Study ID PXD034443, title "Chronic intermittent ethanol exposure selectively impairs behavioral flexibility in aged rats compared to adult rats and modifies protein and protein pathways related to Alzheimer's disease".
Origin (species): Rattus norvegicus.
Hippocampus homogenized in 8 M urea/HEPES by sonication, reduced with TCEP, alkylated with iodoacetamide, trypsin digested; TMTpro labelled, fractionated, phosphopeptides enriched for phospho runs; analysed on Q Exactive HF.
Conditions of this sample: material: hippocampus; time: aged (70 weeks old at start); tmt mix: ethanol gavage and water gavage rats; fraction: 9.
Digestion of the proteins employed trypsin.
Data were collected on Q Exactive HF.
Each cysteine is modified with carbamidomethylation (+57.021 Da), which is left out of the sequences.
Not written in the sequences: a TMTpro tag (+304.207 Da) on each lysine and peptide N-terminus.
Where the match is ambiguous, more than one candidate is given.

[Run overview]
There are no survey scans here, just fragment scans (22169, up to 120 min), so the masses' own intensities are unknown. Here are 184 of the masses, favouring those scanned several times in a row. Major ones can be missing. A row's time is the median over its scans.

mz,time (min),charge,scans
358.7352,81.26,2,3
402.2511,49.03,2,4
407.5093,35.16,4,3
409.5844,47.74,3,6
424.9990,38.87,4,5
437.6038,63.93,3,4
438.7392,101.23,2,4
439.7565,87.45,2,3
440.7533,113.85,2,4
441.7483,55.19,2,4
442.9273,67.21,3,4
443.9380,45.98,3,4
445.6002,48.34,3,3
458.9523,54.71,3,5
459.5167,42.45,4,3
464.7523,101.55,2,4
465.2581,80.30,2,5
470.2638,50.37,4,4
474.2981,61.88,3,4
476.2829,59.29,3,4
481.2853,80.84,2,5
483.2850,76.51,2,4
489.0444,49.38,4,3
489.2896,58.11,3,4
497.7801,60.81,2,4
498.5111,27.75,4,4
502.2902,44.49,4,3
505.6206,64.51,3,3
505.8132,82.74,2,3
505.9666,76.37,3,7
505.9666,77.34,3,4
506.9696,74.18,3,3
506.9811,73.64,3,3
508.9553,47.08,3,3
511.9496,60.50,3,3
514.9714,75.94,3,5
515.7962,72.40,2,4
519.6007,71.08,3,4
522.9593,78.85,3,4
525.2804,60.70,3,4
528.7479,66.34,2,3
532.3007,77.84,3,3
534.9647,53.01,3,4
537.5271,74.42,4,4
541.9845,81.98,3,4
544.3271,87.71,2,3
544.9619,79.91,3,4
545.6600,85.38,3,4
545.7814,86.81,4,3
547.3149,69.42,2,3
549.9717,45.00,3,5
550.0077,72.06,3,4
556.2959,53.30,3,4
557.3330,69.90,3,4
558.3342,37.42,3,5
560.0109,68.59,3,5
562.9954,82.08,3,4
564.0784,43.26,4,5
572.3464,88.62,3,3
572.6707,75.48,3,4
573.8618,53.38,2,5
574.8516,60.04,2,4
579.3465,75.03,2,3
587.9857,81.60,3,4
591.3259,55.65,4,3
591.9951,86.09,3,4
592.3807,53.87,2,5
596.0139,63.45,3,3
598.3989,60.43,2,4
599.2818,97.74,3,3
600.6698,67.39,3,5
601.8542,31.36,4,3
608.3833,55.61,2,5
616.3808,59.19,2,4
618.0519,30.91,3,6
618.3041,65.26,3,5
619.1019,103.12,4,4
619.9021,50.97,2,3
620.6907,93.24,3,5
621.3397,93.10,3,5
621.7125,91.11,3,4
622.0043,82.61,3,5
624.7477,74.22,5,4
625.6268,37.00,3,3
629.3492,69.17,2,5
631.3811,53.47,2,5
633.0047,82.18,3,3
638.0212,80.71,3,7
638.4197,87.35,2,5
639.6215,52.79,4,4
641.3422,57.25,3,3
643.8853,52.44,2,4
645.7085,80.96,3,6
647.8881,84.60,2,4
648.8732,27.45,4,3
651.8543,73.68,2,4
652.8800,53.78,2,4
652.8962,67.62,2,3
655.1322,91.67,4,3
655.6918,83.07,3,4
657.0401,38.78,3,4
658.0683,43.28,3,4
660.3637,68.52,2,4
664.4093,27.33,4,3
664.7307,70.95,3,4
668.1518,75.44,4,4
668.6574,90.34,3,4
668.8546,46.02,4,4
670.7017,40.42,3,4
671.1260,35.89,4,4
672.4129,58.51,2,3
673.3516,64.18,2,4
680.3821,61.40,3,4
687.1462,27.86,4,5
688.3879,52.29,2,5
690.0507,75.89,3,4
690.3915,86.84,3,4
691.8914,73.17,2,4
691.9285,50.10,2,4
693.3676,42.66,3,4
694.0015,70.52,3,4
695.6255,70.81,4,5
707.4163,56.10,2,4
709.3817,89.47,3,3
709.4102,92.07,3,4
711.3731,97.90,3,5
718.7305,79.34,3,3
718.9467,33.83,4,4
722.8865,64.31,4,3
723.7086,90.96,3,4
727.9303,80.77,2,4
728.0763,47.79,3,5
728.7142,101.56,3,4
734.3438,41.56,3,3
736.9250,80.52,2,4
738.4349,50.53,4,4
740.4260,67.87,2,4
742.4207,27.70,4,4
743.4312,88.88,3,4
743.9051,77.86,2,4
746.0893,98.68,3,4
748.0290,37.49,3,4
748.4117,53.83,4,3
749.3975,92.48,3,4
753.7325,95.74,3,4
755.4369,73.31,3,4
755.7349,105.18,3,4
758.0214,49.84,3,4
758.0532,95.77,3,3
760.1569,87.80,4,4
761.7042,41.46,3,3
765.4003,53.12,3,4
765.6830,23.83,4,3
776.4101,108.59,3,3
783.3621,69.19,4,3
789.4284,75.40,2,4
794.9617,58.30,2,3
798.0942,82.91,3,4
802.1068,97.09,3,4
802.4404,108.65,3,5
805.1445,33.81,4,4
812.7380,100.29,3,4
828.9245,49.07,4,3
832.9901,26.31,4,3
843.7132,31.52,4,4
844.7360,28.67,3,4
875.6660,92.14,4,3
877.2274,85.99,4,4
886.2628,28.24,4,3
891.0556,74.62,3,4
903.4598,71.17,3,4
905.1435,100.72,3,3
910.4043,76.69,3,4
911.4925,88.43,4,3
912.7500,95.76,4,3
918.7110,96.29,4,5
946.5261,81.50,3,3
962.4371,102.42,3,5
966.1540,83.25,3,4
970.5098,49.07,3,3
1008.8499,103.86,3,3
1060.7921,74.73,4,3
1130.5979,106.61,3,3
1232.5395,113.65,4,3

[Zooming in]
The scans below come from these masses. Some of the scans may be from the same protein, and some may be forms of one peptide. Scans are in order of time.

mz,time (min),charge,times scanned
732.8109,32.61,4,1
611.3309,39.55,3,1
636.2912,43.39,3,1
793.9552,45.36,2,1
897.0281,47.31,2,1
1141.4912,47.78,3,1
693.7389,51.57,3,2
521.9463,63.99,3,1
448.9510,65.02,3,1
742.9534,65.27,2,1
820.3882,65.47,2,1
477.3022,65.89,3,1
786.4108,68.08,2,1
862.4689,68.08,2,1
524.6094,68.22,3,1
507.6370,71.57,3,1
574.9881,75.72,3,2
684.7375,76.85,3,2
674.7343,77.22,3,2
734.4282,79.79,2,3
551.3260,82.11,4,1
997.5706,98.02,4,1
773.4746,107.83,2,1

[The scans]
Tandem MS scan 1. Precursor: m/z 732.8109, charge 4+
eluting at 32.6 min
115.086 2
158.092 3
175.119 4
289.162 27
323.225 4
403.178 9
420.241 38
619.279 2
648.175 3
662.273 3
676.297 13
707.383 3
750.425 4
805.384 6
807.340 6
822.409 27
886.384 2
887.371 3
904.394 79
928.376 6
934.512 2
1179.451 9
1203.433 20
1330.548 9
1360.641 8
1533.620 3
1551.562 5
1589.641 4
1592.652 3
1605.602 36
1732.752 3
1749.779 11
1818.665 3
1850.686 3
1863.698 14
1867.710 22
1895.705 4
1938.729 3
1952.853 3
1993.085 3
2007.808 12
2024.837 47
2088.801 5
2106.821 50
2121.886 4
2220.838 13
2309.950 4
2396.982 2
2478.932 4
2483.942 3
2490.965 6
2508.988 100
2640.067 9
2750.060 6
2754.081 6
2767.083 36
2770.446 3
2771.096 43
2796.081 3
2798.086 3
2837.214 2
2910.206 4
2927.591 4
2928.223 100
Top hit: DMRDPAACRPCDCDPMGSQDGGR
Confidence: firm, 99%
Protein: Laminin subunit beta-2 (Lamb2, P15800)
Fragment matches: 158.09 -> y(1)-NH3 | 175.12 -> y(1) | 289.16 -> y(3) | 403.18 -> internal MRD | 420.24 -> b(1) | 619.28 -> y(6) | 648.18 -> internal PCDCD | 676.30 -> y(7) | 707.38 -> b(3) | 805.38 -> b(4)-NH3 | 807.34 -> y(8) | 822.41 -> b(4) | 886.38 -> y(9)-H2O | 887.37 -> y(9)-NH3 | 904.39 -> y(9) | 1179.45 -> y(11) | 1360.64 -> b(9)-NH3 | 1551.56 -> y(14) | 1732.75 -> b(12)-NH3 | 1749.78 -> b(12) | 1938.73 -> y(17) | 2007.81 -> b(14)-NH3 | 2024.84 -> b(14) | 2088.80 -> y(19)-H2O | 2106.82 -> y(19) | 2121.89 -> b(15) | 2309.95 -> b(17) | 2396.98 -> b(18) | 2490.97 -> y(22)-H2O | 2508.99 -> y(22) | 2640.07 -> b(20) | 2928.22 -> prec

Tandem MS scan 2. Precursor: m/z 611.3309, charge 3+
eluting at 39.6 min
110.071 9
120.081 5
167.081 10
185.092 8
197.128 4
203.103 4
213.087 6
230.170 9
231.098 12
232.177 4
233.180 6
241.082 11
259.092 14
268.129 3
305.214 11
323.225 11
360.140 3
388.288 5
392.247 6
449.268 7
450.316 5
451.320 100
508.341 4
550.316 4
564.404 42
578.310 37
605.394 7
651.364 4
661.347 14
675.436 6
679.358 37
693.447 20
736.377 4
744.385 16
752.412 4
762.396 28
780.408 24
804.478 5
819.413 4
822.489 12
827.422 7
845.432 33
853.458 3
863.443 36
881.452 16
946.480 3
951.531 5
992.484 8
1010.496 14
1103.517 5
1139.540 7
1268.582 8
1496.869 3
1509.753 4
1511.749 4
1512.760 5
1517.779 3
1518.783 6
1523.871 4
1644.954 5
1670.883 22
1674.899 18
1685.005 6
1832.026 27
Top hit: SGETTTEEEIK
Confidence: firm, 99%
Protein: Medium-chain acyl-CoA ligase ACSF2, mitochondrial (Acsf2, Q499N5)
Fragment matches: 185.09 -> internal TT-H2O | 203.10 -> internal TT | 213.09 -> internal ET-H2O | 231.10 -> internal ET | 241.08 -> internal EE-H2O | 259.09 -> internal EE | 305.21 -> whole tag | 360.14 -> internal TEE | 392.25 -> b(1) | 449.27 -> b(2) | 451.32 -> y(1) | 550.32 -> a(3) | 564.40 -> y(2) | 578.31 -> b(3) | 651.36 -> a(4) | 661.35 -> b(4)-H2O | 675.44 -> y(3)-H2O | 679.36 -> b(4) | 693.45 -> y(3) | 752.41 -> a(5) | 762.40 -> b(5)-H2O | 780.41 -> b(5) | 804.48 -> y(4)-H2O | 822.49 -> y(4) | 853.46 -> a(6) | 863.44 -> b(6)-H2O | 881.45 -> b(6) | 951.53 -> y(5) | 992.48 -> b(7)-H2O | 1010.50 -> b(7) | 1139.54 -> b(8) | 1268.58 -> b(9)

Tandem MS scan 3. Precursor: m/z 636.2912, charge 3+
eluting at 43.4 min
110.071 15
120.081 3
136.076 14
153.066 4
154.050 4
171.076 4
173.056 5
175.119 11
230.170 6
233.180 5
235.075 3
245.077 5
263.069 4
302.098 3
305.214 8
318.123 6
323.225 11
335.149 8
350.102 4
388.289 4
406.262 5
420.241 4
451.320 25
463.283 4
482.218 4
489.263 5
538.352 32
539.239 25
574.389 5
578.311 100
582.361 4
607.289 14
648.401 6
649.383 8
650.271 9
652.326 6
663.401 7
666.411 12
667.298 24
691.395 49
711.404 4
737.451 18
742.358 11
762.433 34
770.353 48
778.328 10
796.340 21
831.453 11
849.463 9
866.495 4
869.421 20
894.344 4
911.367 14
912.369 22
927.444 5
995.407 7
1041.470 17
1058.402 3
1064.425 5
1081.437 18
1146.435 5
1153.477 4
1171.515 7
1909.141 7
Top hit: TGDIASM(+15.99)DEQGFCR
Confidence: firm, 99%
Protein: Medium-chain acyl-CoA ligase ACSF2, mitochondrial (Acsf2, Q499N5)
Fragment matches: 120.08 -> immonium F | 173.06 -> internal GD | 175.12 -> y(1) | 235.08 -> internal SM(+15.99) | 245.08 -> internal DE | 263.07 -> internal M(+15.99)D | 305.21 -> whole tag | 318.12 -> y(2)-NH3 | 335.15 -> y(2) | 350.10 -> internal SM(+15.99)D | 406.26 -> b(1) | 463.28 -> b(2) | 482.22 -> y(3) | 539.24 -> y(4) | 578.31 -> b(3) | 650.27 -> y(5)-NH3 | 663.40 -> a(4) | 667.30 -> y(5) | 691.40 -> b(4) | 762.43 -> b(5) | 778.33 -> y(6)-H2O | 796.34 -> y(6) | 831.45 -> b(6)-H2O | 849.46 -> b(6) | 894.34 -> y(7)-NH3 | 911.37 -> y(7) | 1058.40 -> y(8) | 1081.44 -> y(9)-CH4SO

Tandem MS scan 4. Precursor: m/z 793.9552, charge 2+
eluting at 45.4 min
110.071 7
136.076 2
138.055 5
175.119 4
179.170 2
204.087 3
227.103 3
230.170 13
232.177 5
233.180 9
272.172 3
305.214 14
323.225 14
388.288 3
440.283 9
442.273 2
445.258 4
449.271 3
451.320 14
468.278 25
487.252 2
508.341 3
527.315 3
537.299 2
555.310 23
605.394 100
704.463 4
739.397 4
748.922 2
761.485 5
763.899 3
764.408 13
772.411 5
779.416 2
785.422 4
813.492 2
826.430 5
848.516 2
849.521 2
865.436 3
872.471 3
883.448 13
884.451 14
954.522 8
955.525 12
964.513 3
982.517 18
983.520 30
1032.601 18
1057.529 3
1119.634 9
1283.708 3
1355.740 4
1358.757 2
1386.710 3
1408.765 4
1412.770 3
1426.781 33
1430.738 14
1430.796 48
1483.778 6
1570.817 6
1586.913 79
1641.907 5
Top hit: YSPSSGVPGK
Confidence: firm, 99%
Protein: Tetratricopeptide repeat protein 39B (Ttc39b, D3ZC96)
Fragment matches: 136.08 -> immonium Y | 305.21 -> whole tag | 440.28 -> a(1) | 451.32 -> y(1) | 468.28 -> b(1) | 508.34 -> y(2) | 527.32 -> a(2) | 537.30 -> b(2)-H2O | 555.31 -> b(2) | 605.39 -> y(3) | 704.46 -> y(4) | 739.40 -> b(4) | 761.49 -> y(5) | 826.43 -> b(5) | 848.52 -> y(6) | 849.52 -> y(6) M+1 | 865.44 -> b(6)-H2O | 883.45 -> b(6) | 884.45 -> b(6) M+1 | 954.52 -> a(7) | 964.51 -> b(7)-H2O | 982.52 -> b(7) | 1032.60 -> y(8) | 1119.63 -> y(9) | 1586.91 -> prec

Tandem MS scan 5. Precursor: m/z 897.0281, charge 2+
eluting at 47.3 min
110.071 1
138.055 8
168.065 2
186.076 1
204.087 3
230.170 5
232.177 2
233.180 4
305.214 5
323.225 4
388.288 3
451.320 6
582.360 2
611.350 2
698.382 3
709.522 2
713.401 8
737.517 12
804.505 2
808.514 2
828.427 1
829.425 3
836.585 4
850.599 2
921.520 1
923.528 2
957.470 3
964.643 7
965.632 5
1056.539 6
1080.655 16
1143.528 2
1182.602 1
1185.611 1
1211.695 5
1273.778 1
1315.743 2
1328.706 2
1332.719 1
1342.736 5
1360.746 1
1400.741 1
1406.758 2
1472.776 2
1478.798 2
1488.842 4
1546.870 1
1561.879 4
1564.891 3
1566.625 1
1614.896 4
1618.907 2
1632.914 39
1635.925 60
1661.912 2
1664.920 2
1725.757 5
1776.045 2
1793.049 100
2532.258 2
Top hit: KVEDMMK
Confidence: firm, 99%
Protein: Elongation factor 2 (Eef2, P05197)
Fragment matches: 305.21 -> whole tag | 451.32 -> y(1) | 582.36 -> y(2) | 709.52 -> a(1) | 713.40 -> y(3) | 737.52 -> b(1) | 828.43 -> y(4) | 836.59 -> b(2) | 957.47 -> y(5) | 965.63 -> b(3) | 1056.54 -> y(6) | 1080.66 -> b(4) | 1211.70 -> b(5) | 1342.74 -> b(6) | 1793.05 -> prec

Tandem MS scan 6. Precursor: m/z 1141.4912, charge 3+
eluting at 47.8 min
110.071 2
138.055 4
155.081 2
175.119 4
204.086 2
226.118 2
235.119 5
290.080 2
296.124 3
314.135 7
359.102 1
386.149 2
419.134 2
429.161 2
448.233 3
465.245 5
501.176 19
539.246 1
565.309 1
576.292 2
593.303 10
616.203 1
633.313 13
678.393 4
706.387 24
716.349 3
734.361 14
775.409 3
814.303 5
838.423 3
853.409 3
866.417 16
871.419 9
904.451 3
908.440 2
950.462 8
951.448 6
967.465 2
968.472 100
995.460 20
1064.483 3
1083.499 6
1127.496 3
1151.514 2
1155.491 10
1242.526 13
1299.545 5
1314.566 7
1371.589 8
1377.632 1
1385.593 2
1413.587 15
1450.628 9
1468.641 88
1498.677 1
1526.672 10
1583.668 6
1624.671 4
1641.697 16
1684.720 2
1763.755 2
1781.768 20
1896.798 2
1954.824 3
Top hit: CQLCECSGNIDPTDPGACDPHTGQCLR
Confidence: firm, 99%
Protein: Laminin subunit beta-2 (Lamb2, P15800)
Fragment matches: 110.07 -> immonium H | 155.08 -> internal PG | 175.12 -> y(1) | 226.12 -> internal PGA | 235.12 -> internal PH | 290.08 -> internal CE | 296.12 -> internal DPT-H2O | 314.14 -> internal DPT | 386.15 -> internal PGAC | 419.13 -> internal CSGN | 429.16 -> internal DPTD | 448.23 -> y(3) | 465.25 -> b(1) | 501.18 -> internal PGACD | 539.25 -> internal PTDPGA | 565.31 -> a(2) | 576.29 -> y(4) | 593.30 -> b(2) | 633.31 -> y(5) | 678.39 -> a(3) | 706.39 -> b(3) | 716.35 -> y(6)-H2O | 734.36 -> y(6) | 838.42 -> a(4) | 853.41 -> y(7)-H2O | 866.42 -> b(4) | 871.42 -> y(7) | 950.46 -> y(8)-H2O | 951.45 -> y(8)-NH3 | 967.47 -> a(5) | 968.47 -> y(8) | 995.46 -> b(5) | 1083.50 -> y(9) | 1127.50 -> a(6) | 1155.49 -> b(6) | 1242.53 -> b(7) | 1299.55 -> b(8) | 1314.57 -> y(11) | 1371.59 -> y(12) | 1385.59 -> a(9) | 1413.59 -> b(9) | 1450.63 -> y(13)-H2O | 1468.64 -> y(13) | 1498.68 -> a(10) | 1526.67 -> b(10) | 1583.67 -> y(14) | 1624.67 -> b(26)++ | 1641.70 -> b(11) | 1684.72 -> y(15) | 1763.76 -> y(16)-H2O | 1781.77 -> y(16) | 1896.80 -> y(17) | 1954.82 -> b(14)

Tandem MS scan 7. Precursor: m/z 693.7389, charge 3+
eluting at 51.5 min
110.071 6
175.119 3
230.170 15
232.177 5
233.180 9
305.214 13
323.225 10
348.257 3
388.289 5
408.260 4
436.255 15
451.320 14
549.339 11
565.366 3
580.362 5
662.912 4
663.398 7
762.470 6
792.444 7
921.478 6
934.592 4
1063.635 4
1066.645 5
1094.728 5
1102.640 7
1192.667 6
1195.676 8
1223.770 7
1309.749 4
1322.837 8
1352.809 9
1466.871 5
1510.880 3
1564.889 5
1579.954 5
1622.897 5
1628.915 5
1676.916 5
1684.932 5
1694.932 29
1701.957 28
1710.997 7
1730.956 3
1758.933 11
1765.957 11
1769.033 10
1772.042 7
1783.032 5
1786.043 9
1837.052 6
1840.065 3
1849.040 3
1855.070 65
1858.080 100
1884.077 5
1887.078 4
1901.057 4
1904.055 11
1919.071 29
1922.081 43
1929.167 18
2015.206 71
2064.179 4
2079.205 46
Top hit: MILKEEM(+15.99)EK
Confidence: good, 90%
Protein: Dematin actin binding protein (Dmtn, A0A8I6AT61)
Fragment matches: 305.21 -> whole tag | 408.26 -> a(1) | 436.26 -> b(1) | 451.32 -> y(1) | 549.34 -> b(2) | 580.36 -> y(2) | 663.40 -> y(3)-CH4SO | 792.44 -> y(4)-CH4SO | 921.48 -> y(5)-CH4SO | 1094.73 -> b(4) | 1223.77 -> b(5) | 1352.81 -> b(6) | 1466.87 -> y(7)-CH4SO | 1564.89 -> b(8)-CH4SO | 1579.95 -> y(8)-CH4SO | 2079.21 -> prec

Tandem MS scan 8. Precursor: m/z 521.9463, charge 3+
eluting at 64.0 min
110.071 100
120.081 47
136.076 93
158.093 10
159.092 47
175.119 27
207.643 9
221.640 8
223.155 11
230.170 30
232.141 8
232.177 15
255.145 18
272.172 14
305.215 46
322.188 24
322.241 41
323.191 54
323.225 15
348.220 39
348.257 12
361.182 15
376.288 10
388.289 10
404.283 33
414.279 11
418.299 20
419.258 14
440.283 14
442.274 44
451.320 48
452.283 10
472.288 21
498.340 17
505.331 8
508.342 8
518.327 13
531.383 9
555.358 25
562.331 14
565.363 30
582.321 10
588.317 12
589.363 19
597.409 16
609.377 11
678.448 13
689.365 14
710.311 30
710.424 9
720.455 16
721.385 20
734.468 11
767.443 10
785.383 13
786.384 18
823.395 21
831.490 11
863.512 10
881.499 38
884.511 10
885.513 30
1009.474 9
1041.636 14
Top hit: HLWLSFDEGR
Confidence: firm, 99%
Protein: Sortilin-related VPS10 domain containing receptor 1 (Sorcs1, A0A8I6AEA1)
Fragment matches: 110.07 -> immonium H | 120.08 -> immonium F | 158.09 -> y(1)-NH3 | 159.09 -> immonium W | 175.12 -> y(1) | 221.64 -> b(1)++ | 232.14 -> y(2) | 305.22 -> whole tag | 361.18 -> y(3) | 414.28 -> a(1) | 442.27 -> b(1) | 555.36 -> b(2) | 710.31 -> y(6) | 823.40 -> y(7) | 1009.47 -> y(8)

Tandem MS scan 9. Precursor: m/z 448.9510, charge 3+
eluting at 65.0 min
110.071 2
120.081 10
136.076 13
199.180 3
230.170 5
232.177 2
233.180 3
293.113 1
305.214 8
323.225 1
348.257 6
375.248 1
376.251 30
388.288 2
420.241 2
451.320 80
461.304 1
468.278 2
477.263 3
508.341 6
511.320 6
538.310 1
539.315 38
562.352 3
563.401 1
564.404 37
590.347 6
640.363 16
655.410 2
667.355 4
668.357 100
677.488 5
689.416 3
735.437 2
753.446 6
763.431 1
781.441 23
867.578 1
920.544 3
Top hit: no reliable match

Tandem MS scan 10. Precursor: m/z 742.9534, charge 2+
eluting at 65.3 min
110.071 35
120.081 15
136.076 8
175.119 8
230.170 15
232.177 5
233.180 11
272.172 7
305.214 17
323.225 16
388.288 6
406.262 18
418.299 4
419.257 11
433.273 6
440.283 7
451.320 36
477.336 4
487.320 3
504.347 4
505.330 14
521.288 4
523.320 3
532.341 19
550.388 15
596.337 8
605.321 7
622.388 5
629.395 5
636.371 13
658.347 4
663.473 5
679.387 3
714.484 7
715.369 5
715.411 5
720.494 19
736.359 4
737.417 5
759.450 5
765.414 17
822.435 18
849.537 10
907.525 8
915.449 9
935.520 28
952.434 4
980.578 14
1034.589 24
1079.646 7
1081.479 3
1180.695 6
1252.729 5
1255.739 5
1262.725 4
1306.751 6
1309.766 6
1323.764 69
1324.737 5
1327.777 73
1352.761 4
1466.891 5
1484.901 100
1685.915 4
Top hit: TVMEGLVK
Confidence: firm, 99%
Protein: Ribonuclease P/MRP subunit p14 (Rpp14, A0A8I6A0M8)
Fragment matches: 305.21 -> whole tag | 406.26 -> b(1) | 451.32 -> y(1) | 477.34 -> a(2) | 487.32 -> b(2)-H2O | 505.33 -> b(2) | 550.39 -> y(2) | 636.37 -> b(3) | 663.47 -> y(3) | 720.49 -> y(4) | 737.42 -> a(4) | 765.41 -> b(4) | 822.44 -> b(5) | 849.54 -> y(5) | 907.53 -> a(6) | 935.52 -> b(6) | 980.58 -> y(6) | 1034.59 -> b(7) | 1079.65 -> y(7) | 1484.90 -> prec

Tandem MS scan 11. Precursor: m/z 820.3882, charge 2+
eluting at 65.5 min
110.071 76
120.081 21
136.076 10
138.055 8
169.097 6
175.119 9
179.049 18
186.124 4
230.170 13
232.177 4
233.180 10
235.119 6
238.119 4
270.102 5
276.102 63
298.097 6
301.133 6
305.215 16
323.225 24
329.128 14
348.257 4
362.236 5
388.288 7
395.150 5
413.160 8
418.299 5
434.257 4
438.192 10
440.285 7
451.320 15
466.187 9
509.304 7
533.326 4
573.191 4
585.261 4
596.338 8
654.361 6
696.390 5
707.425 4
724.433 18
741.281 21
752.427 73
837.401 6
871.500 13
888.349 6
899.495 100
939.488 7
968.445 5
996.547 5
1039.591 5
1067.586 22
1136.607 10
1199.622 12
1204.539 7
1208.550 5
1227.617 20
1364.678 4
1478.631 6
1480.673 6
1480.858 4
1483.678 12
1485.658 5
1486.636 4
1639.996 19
Top hit: GFSGVFPACHPC
Confidence: firm, 99%
Protein: Laminin subunit beta-2 (Lamb2, P15800)
Fragment matches: 110.07 -> immonium H | 120.08 -> immonium F | 169.10 -> internal PA | 179.05 -> y(1) | 235.12 -> internal HP | 270.10 -> internal CH-CO | 276.10 -> y(2) | 298.10 -> internal CH | 305.22 -> whole tag | 329.13 -> internal PAC | 362.24 -> b(1) | 395.15 -> y(3)-H2O | 413.16 -> y(3) | 466.19 -> internal PACH | 509.30 -> b(2) | 573.19 -> y(4) | 596.34 -> b(3) | 724.43 -> a(5) | 741.28 -> y(6) | 752.43 -> b(5) | 871.50 -> a(6) | 888.35 -> y(7) | 899.50 -> b(6) | 996.55 -> b(7) | 1039.59 -> a(8) | 1067.59 -> b(8) | 1199.62 -> a(9) | 1227.62 -> b(9) | 1364.68 -> b(10)

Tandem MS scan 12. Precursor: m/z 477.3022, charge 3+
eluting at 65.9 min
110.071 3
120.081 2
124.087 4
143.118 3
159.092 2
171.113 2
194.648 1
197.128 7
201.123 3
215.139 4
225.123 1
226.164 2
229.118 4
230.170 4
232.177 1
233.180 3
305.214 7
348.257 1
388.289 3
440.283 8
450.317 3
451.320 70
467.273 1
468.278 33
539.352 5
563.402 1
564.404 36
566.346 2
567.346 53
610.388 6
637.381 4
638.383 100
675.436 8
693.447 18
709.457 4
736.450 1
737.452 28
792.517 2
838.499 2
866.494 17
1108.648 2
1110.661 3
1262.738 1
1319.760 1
Top hit: YVAVELK
Confidence: firm, 99%
Protein: Protein canopy homolog 3 (Cnpy3, G3V828)
Fragment matches: 143.12 -> internal VA-CO | 171.11 -> internal VA | 201.12 -> internal VE-CO | 226.16 -> y(1)++ | 229.12 -> internal VE | 305.21 -> whole tag | 440.28 -> a(1) | 451.32 -> y(1) | 468.28 -> b(1) | 539.35 -> a(2) | 564.40 -> y(2) | 567.35 -> b(2) | 610.39 -> a(3) | 638.38 -> b(3) | 675.44 -> y(3)-H2O | 693.45 -> y(3) | 709.46 -> a(4) | 737.45 -> b(4) | 792.52 -> y(4) | 838.50 -> a(5) | 866.49 -> b(5)

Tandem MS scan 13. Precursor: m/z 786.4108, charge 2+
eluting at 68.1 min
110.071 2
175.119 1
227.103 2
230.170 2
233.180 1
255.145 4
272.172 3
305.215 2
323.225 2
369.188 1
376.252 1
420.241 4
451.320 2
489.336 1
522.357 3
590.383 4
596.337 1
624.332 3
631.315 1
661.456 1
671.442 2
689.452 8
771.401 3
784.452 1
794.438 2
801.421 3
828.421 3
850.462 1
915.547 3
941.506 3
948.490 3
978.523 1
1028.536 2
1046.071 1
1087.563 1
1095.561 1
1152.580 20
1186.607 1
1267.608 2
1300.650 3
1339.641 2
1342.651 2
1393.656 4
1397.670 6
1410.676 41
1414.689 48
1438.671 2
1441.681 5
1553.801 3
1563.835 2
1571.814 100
Top hit: DGFFGLSASNPR
Confidence: firm, 99%
Protein: Laminin subunit beta-2 (Lamb2, P15800)
Fragment matches: 175.12 -> y(1) | 255.15 -> y(2)-NH3 | 272.17 -> y(2) | 305.22 -> whole tag | 369.19 -> y(3)-NH3 | 420.24 -> b(1) | 596.34 -> a(3) | 624.33 -> b(3) | 631.32 -> y(6) | 771.40 -> b(4) | 801.42 -> y(8) | 828.42 -> b(5) | 941.51 -> b(6) | 948.49 -> y(9) | 1028.54 -> b(7) | 1095.56 -> y(10) | 1152.58 -> y(11) | 1186.61 -> b(9) | 1300.65 -> b(10) | 1571.81 -> prec

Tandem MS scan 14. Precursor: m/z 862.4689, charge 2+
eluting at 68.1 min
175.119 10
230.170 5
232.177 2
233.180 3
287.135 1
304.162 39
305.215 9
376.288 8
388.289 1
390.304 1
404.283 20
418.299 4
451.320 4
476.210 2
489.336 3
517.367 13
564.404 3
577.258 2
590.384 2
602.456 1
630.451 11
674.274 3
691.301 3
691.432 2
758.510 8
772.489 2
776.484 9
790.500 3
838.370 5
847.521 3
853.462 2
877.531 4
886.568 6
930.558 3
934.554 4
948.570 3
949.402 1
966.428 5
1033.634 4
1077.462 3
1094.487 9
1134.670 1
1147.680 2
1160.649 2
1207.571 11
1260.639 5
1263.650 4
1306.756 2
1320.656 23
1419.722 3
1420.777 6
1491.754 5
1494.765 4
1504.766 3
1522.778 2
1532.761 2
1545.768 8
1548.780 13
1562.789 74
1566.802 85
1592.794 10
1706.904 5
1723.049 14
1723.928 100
Top hit: VLLQQFNTGDER
Confidence: firm, 99%
Protein: Rap guanine nucleotide exchange factor 4 (Rapgef4, D3KR63)
Fragment matches: 175.12 -> y(1) | 287.14 -> y(2)-NH3 | 304.16 -> y(2) | 305.22 -> whole tag | 376.29 -> a(1) | 404.28 -> b(1) | 476.21 -> y(4) | 517.37 -> b(2) | 577.26 -> y(5) | 602.46 -> a(3) | 630.45 -> b(3) | 674.27 -> y(6)-NH3 | 691.30 -> y(6) | 758.51 -> b(4) | 838.37 -> y(7) | 853.46 -> prec-H2O++ | 886.57 -> b(5) | 949.40 -> y(8)-NH3 | 966.43 -> y(8) | 1033.63 -> b(6) | 1077.46 -> y(9)-NH3 | 1094.49 -> y(9) | 1147.68 -> b(7) | 1207.57 -> y(10) | 1320.66 -> y(11) | 1420.78 -> b(10) | 1723.93 -> prec

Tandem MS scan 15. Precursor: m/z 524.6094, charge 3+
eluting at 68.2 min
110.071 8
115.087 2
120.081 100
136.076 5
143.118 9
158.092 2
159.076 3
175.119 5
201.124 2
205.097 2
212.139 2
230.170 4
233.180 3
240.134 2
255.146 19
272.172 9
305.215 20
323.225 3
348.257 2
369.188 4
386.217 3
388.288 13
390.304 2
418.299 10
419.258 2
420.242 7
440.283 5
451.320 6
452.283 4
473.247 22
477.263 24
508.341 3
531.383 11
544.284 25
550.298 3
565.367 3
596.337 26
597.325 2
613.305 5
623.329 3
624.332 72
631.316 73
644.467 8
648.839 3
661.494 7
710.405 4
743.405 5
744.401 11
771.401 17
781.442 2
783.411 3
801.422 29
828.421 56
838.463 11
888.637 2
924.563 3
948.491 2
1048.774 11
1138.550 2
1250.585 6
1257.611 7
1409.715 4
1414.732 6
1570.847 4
The same neutral mass as scan 13, at another charge and at about the same time. The peaks in common include scan 13's b(3), b(4), b(5), y(1), y(2), y(6), y(8) and y(9).
Top hit: DGFFGLSASNPR
Confidence: firm, 99%
Protein: Laminin subunit beta-2 (Lamb2, P15800)
Fragment matches: 120.08 -> immonium F | 158.09 -> y(1)-NH3 | 159.08 -> internal SA | 175.12 -> y(1) | 201.12 -> internal LS | 205.10 -> internal GF | 255.15 -> y(2)-NH3 | 272.17 -> y(2) | 305.22 -> whole tag | 369.19 -> y(3)-NH3 | 386.22 -> y(3) | 420.24 -> b(1) | 473.25 -> y(4) | 477.26 -> b(2) | 544.28 -> y(5) | 596.34 -> a(3) | 613.31 -> y(6)-H2O | 624.33 -> b(3) | 631.32 -> y(6) | 743.41 -> a(4) | 744.40 -> y(7) | 771.40 -> b(4) | 783.41 -> y(8)-H2O | 801.42 -> y(8) | 828.42 -> b(5) | 948.49 -> y(9)

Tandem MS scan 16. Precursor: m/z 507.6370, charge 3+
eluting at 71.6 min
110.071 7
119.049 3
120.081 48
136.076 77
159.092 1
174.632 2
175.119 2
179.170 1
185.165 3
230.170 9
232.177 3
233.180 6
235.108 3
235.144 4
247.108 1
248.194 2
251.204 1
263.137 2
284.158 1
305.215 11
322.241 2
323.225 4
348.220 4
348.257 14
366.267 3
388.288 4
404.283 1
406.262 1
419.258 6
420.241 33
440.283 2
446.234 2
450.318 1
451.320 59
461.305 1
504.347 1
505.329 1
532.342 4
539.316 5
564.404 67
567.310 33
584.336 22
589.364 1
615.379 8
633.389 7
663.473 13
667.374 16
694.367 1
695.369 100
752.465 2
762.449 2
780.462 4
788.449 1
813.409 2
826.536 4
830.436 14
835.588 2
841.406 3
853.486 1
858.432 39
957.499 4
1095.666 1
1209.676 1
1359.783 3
Top hit: DFQYVLK
Confidence: firm, 99%
Protein: Noelin-3 (Olfm3, P63057)
Fragment matches: 120.08 -> immonium F | 136.08 -> immonium Y | 235.14 -> internal YV-CO | 263.14 -> internal YV | 305.22 -> whole tag | 420.24 -> b(1) | 451.32 -> y(1) | 539.32 -> a(2) | 564.40 -> y(2) | 567.31 -> b(2) | 663.47 -> y(3) | 667.37 -> a(3) | 695.37 -> b(3) | 826.54 -> y(4) | 830.44 -> a(4) | 841.41 -> b(4)-NH3 | 858.43 -> b(4) | 957.50 -> b(5)

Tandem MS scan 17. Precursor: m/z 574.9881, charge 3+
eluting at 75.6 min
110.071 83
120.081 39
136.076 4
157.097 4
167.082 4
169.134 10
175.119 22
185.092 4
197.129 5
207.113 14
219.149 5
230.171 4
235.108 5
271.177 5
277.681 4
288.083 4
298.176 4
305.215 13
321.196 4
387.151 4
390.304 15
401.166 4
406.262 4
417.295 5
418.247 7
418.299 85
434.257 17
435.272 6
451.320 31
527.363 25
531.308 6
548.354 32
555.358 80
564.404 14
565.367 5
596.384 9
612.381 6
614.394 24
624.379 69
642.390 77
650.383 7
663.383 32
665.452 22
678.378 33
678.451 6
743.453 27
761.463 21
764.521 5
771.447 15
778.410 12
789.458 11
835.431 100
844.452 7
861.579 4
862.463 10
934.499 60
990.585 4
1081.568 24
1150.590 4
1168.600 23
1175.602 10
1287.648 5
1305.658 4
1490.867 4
Top hit: LHSFVGDDIFLR
Confidence: firm, 99%
Protein: Glycogen phosphorylase, liver form (Pygl, P09811)
Fragment matches: 110.07 -> immonium H | 120.08 -> immonium F | 157.10 -> internal VG | 175.12 -> y(1) | 207.11 -> internal SF-CO | 235.11 -> internal SF | 271.18 -> y(2)-NH3 | 288.08 -> internal GDD | 305.22 -> whole tag | 387.15 -> internal VGDD | 390.30 -> a(1) | 401.17 -> internal GDDI | 418.25 -> y(3)-NH3 | 418.30 -> b(1) | 435.27 -> y(3) | 527.36 -> a(2) | 548.35 -> y(4) | 555.36 -> b(2) | 614.39 -> a(3) | 624.38 -> b(3)-H2O | 642.39 -> b(3) | 663.38 -> y(5) | 761.46 -> a(4) | 771.45 -> b(4)-H2O | 778.41 -> y(6) | 789.46 -> b(4) | 835.43 -> y(7) | 934.50 -> y(8) | 1081.57 -> y(9) | 1150.59 -> y(10)-H2O | 1168.60 -> y(10) | 1175.60 -> b(8) | 1287.65 -> y(11)-H2O | 1305.66 -> y(11)

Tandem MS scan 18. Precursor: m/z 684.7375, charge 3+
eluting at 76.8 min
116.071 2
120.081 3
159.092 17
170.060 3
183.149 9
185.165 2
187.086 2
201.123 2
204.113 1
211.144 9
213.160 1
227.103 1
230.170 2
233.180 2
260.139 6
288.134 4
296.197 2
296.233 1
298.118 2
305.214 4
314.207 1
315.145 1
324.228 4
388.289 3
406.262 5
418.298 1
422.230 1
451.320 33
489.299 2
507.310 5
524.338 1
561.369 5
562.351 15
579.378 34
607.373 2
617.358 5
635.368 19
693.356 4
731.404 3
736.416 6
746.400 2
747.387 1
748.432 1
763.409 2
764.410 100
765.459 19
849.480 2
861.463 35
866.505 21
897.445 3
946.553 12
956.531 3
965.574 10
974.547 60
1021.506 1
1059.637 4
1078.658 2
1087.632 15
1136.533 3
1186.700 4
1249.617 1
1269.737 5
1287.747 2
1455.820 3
Top hit: TTQEPLIVTWQK
Confidence: firm, 99%
Protein: OX-2 membrane glycoprotein (Cd200, P04218)
Fragment matches: 159.09 -> immonium W | 183.15 -> internal PL-CO | 185.17 -> internal IV-CO | 201.12 -> internal VT | 211.14 -> internal PL | 213.16 -> internal IV | 227.10 -> internal EP | 260.14 -> internal TW-CO | 288.13 -> internal TW | 296.20 -> internal IVT-H2O | 305.21 -> whole tag | 314.21 -> internal IVT | 315.15 -> internal WQ | 324.23 -> internal PLI | 406.26 -> b(1) | 451.32 -> y(1) | 489.30 -> b(2)-H2O | 507.31 -> b(2) | 561.37 -> y(2)-H2O | 562.35 -> y(2)-NH3 | 579.38 -> y(2) | 607.37 -> a(3) | 617.36 -> b(3)-H2O | 635.37 -> b(3) | 736.42 -> a(4) | 746.40 -> b(4)-H2O | 747.39 -> b(4)-NH3 | 748.43 -> y(3)-NH3 | 764.41 -> b(4) | 765.46 -> y(3) | 849.48 -> y(4)-NH3 | 861.46 -> b(5) | 866.51 -> y(4) | 946.55 -> a(6) | 956.53 -> b(6)-H2O | 965.57 -> y(5) | 974.55 -> b(6) | 1059.64 -> a(7) | 1078.66 -> y(6) | 1087.63 -> b(7) | 1186.70 -> b(8) | 1269.74 -> b(9)-H2O | 1287.75 -> b(9) | 1455.82 -> b(10)-H2O

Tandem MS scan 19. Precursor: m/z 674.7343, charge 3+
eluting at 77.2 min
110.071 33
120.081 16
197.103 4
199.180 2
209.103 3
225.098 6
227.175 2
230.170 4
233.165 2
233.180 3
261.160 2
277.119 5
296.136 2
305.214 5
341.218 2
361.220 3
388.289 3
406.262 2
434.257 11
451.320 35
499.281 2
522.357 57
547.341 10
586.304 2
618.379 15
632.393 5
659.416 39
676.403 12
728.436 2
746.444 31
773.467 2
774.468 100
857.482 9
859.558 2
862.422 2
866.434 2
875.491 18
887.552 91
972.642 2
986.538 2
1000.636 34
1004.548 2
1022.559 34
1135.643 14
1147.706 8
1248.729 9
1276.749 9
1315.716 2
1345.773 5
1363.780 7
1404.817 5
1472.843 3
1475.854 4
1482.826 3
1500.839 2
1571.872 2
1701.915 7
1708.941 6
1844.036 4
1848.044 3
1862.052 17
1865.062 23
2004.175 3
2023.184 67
Top hit: ELAGVLIFESHAK
Confidence: firm, 99%
Protein: Rap guanine nucleotide exchange factor 4 (Rapgef4, D3KR63)
Fragment matches: 110.07 -> immonium H | 120.08 -> immonium F | 197.10 -> internal SH-CO | 199.18 -> internal LI-CO | 209.10 -> internal HA | 225.10 -> internal SH | 227.18 -> internal LI | 233.17 -> internal IF-CO | 261.16 -> internal IF | 277.12 -> internal FE | 296.14 -> internal SHA | 305.21 -> whole tag | 341.22 -> internal LAGV | 406.26 -> a(1) | 434.26 -> b(1) | 451.32 -> y(1) | 522.36 -> y(2) | 547.34 -> b(2) | 618.38 -> b(3) | 659.42 -> y(3) | 728.44 -> y(4)-H2O | 746.44 -> y(4) | 774.47 -> b(5) | 857.48 -> y(5)-H2O | 859.56 -> a(6) | 875.49 -> y(5) | 887.55 -> b(6) | 972.64 -> a(7) | 1000.64 -> b(7) | 1004.55 -> y(6)-H2O | 1022.56 -> y(6) | 1135.64 -> y(7) | 1147.71 -> b(8) | 1248.73 -> y(8) | 1276.75 -> b(9) | 1345.77 -> b(10)-H2O | 1363.78 -> b(10) | 1404.82 -> y(10) | 1472.84 -> a(11) | 1475.85 -> y(11) | 1482.83 -> b(11)-H2O | 1500.84 -> b(11) | 1571.87 -> b(12)

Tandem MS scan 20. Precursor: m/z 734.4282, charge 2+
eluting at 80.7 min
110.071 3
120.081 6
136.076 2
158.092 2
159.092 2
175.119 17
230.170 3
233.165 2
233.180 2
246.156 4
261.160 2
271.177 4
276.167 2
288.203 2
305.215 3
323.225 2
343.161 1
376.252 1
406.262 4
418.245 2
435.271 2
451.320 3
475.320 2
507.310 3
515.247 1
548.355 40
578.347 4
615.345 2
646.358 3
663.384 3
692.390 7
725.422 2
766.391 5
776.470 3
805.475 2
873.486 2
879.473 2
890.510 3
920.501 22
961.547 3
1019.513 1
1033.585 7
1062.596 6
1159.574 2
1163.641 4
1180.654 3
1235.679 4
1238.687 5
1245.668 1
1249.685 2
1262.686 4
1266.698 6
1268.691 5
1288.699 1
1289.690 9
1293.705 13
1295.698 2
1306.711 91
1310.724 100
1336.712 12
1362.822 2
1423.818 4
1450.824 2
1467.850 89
Top hit: TTANLDLFLR
Confidence: firm, 99%
Protein: Rap guanine nucleotide exchange factor 4 (Rapgef4, D3KR63)
Fragment matches: 120.08 -> immonium F | 158.09 -> y(1)-NH3 | 175.12 -> y(1) | 271.18 -> y(2)-NH3 | 288.20 -> y(2) | 305.22 -> whole tag | 343.16 -> internal NLD | 406.26 -> b(1) | 418.25 -> y(3)-NH3 | 435.27 -> y(3) | 507.31 -> b(2) | 548.36 -> y(4) | 578.35 -> b(3) | 646.36 -> y(5)-NH3 | 663.38 -> y(5) | 692.39 -> b(4) | 725.42 -> prec-H2O++ | 776.47 -> y(6) | 805.48 -> b(5) | 873.49 -> y(7)-NH3 | 890.51 -> y(7) | 920.50 -> b(6) | 961.55 -> y(8) | 1033.59 -> b(7) | 1062.60 -> y(9) | 1180.65 -> b(8) | 1467.85 -> prec

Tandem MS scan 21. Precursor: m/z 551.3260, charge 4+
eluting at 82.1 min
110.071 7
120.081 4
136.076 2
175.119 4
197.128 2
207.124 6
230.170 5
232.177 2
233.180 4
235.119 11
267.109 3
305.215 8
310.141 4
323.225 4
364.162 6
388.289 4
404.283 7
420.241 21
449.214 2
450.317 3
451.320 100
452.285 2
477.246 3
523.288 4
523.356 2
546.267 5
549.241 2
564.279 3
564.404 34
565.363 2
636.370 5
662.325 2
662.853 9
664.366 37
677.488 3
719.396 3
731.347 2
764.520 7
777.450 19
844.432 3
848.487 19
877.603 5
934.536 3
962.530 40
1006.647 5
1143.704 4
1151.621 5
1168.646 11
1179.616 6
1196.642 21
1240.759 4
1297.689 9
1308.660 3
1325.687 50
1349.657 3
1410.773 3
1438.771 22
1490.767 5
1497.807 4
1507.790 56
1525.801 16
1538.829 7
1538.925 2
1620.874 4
Top hit: DMLLANPHELSLLK
Confidence: firm, 99%
Protein: DNA damage inducible 1 homolog 2 (Ddi2, A0A8I5Y0Y2)
Fragment matches: 110.07 -> immonium H | 207.12 -> internal PH-CO | 235.12 -> internal PH | 267.11 -> internal HE | 305.22 -> whole tag | 364.16 -> internal PHE | 420.24 -> b(1) | 451.32 -> y(1) | 477.25 -> internal PHEL | 523.29 -> a(2) | 564.28 -> internal PHELS | 564.40 -> y(2) | 636.37 -> a(3) | 664.37 -> b(3) | 677.49 -> y(3) | 764.52 -> y(4) | 777.45 -> b(4) | 848.49 -> b(5) | 877.60 -> y(5) | 934.54 -> a(6) | 962.53 -> b(6) | 1006.65 -> y(6) | 1143.70 -> y(7) | 1168.65 -> a(8) | 1179.62 -> b(8)-NH3 | 1196.64 -> b(8) | 1240.76 -> y(8) | 1297.69 -> a(9) | 1308.66 -> b(9)-NH3 | 1325.69 -> b(9) | 1410.77 -> a(10) | 1438.77 -> b(10) | 1497.81 -> a(11) | 1507.79 -> b(11)-H2O | 1525.80 -> b(11) | 1538.93 -> y(11) | 1620.87 -> b(12)-H2O

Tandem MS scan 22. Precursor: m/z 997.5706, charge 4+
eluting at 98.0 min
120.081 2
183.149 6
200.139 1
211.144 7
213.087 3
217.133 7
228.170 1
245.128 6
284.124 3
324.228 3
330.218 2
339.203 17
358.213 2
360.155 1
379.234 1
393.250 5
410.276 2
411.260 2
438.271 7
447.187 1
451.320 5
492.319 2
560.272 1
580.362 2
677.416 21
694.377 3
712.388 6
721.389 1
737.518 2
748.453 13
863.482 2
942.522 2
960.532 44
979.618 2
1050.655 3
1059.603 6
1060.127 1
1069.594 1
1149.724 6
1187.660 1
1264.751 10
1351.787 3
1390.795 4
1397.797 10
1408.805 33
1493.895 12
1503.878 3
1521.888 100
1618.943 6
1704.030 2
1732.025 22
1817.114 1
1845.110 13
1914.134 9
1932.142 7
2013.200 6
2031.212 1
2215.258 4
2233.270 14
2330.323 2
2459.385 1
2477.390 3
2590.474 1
Top hit: KGGQAVDSGIPLLSVSDPFIPLQVPDAPEK
Confidence: firm, 99%
Protein: AP2-associated protein kinase 1 (Aak1, P0C1X8)
Fragment matches: 120.08 -> immonium F | 183.15 -> internal IP-CO | 211.14 -> internal IP | 213.09 -> internal DP | 217.13 -> internal PF-CO | 245.13 -> internal PF | 284.12 -> internal PDA | 324.23 -> internal IPL | 339.20 -> internal PLQ | 358.21 -> internal PFI | 360.16 -> internal DPF | 411.26 -> internal PLLS | 438.27 -> internal PLQV | 447.19 -> internal SDPF | 451.32 -> y(1) | 580.36 -> y(2) | 677.42 -> y(3) | 737.52 -> b(1) | 748.45 -> y(4) | 863.48 -> y(5) | 942.52 -> y(6)-H2O | 960.53 -> y(6) | 979.62 -> b(4) | 1050.66 -> b(5) | 1059.60 -> y(7) | 1149.72 -> b(6) | 1187.66 -> y(8) | 1264.75 -> b(7) | 1351.79 -> b(8) | 1390.80 -> b(9)-H2O | 1397.80 -> y(10) | 1408.81 -> b(9) | 1493.90 -> a(10) | 1503.88 -> b(10)-H2O | 1521.89 -> b(10) | 1618.94 -> b(11) | 1704.03 -> a(12) | 1732.03 -> b(12) | 1817.11 -> a(13) | 1845.11 -> b(13) | 1914.13 -> b(14)-H2O | 1932.14 -> b(14) | 2013.20 -> b(15)-H2O | 2031.21 -> b(15) | 2215.26 -> b(17)-H2O | 2233.27 -> b(17) | 2330.32 -> b(18) | 2459.39 -> b(19)-H2O | 2477.39 -> b(19) | 2590.47 -> b(20)

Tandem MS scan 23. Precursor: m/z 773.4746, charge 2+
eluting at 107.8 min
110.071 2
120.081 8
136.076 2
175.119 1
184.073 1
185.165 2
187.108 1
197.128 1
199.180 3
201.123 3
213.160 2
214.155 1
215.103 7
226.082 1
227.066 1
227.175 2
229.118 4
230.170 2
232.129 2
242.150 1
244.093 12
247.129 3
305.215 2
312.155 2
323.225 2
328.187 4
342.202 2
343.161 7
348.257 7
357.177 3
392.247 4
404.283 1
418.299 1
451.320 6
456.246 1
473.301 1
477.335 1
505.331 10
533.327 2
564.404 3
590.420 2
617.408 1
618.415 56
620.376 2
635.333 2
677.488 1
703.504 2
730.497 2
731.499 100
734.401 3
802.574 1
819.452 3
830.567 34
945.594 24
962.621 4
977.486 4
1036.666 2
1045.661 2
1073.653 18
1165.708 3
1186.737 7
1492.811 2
Top hit: SLLLVDQLIDL
Confidence: firm, 99%
Protein: AP2-associated protein kinase 1 (Aak1, P0C1X8)
Fragment matches: 185.17 -> internal LV-CO | 187.11 -> internal VD-CO | 199.18 -> internal LL-CO | 213.16 -> internal LV | 214.16 -> internal QL-CO | 215.10 -> internal VD | 227.18 -> internal LL | 229.12 -> y(2)-H2O | 242.15 -> internal QL | 244.09 -> internal DQ | 247.13 -> y(2) | 305.22 -> whole tag | 328.19 -> internal LVD | 342.20 -> y(3)-H2O | 343.16 -> internal VDQ | 357.18 -> internal DQL | 392.25 -> b(1) | 456.25 -> internal LVDQ | 473.30 -> y(4) | 477.34 -> a(2) | 505.33 -> b(2) | 590.42 -> a(3) | 618.42 -> b(3) | 703.50 -> a(4) | 731.50 -> b(4) | 802.57 -> a(5) | 830.57 -> b(5) | 945.59 -> b(6) | 1045.66 -> a(7) | 1073.65 -> b(7) | 1186.74 -> b(8)

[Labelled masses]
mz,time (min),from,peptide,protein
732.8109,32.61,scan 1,DMRDPAACRPCDCDPMGSQDGGR,Lamb2
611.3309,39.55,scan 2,SGETTTEEEIK,Acsf2
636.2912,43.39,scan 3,TGDIASM(+15.99)DEQGFCR,Acsf2
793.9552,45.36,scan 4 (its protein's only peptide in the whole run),YSPSSGVPGK,Ttc39b (rests on one peptide)
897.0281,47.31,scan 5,KVEDMMK,Eef2
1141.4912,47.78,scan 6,CQLCECSGNIDPTDPGACDPHTGQCLR,Lamb2
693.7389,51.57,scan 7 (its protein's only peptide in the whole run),MILKEEM(+15.99)EK,Dmtn (rests on one peptide)
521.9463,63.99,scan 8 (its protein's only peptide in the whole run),HLWLSFDEGR,Sorcs1 (rests on one peptide)
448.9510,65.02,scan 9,unlabelled,-
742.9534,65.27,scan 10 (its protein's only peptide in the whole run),TVMEGLVK,Rpp14 (rests on one peptide)
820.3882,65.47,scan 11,GFSGVFPACHPC,Lamb2
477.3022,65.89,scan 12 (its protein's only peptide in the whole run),YVAVELK,Cnpy3 (rests on one peptide)
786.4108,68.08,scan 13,DGFFGLSASNPR,Lamb2
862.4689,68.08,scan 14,VLLQQFNTGDER,Rapgef4
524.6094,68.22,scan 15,DGFFGLSASNPR,Lamb2
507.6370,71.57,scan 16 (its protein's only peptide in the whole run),DFQYVLK,Olfm3 (rests on one peptide)
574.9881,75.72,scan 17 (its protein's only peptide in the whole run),LHSFVGDDIFLR,Pygl (rests on one peptide)
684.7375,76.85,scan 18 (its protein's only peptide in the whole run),TTQEPLIVTWQK,Cd200 (rests on one peptide)
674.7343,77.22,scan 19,ELAGVLIFESHAK,Rapgef4
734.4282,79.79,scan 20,TTANLDLFLR,Rapgef4
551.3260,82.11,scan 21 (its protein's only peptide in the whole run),DMLLANPHELSLLK,Ddi2 (rests on one peptide)
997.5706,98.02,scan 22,KGGQAVDSGIPLLSVSDPFIPLQVPDAPEK,Aak1
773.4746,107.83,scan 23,SLLLVDQLIDL,Aak1

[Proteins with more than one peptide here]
- Scans 1, 6, 11, 13 and 15: 4 peptides of Laminin subunit beta-2 (Lamb2, P15800). These scans cover residues 403-425, 457-468, 986-1012 and 1182-1193 of its 1801 residues.
- Scans 2 and 3: 2 peptides of Medium-chain acyl-CoA ligase ACSF2, mitochondrial (Acsf2, Q499N5). These scans cover residues 491-504 and 560-570 of its 615 residues.
- Scans 14, 19 and 20: 3 peptides of Rap guanine nucleotide exchange factor 4 (Rapgef4, D3KR63). These scans cover residues 367-379, 646-657 and 809-818 of its 1011 residues.
- Scans 22 and 23: 2 peptides of AP2-associated protein kinase 1 (Aak1, P0C1X8). These scans cover residues 762-791 and 952-962 of its 962 residues.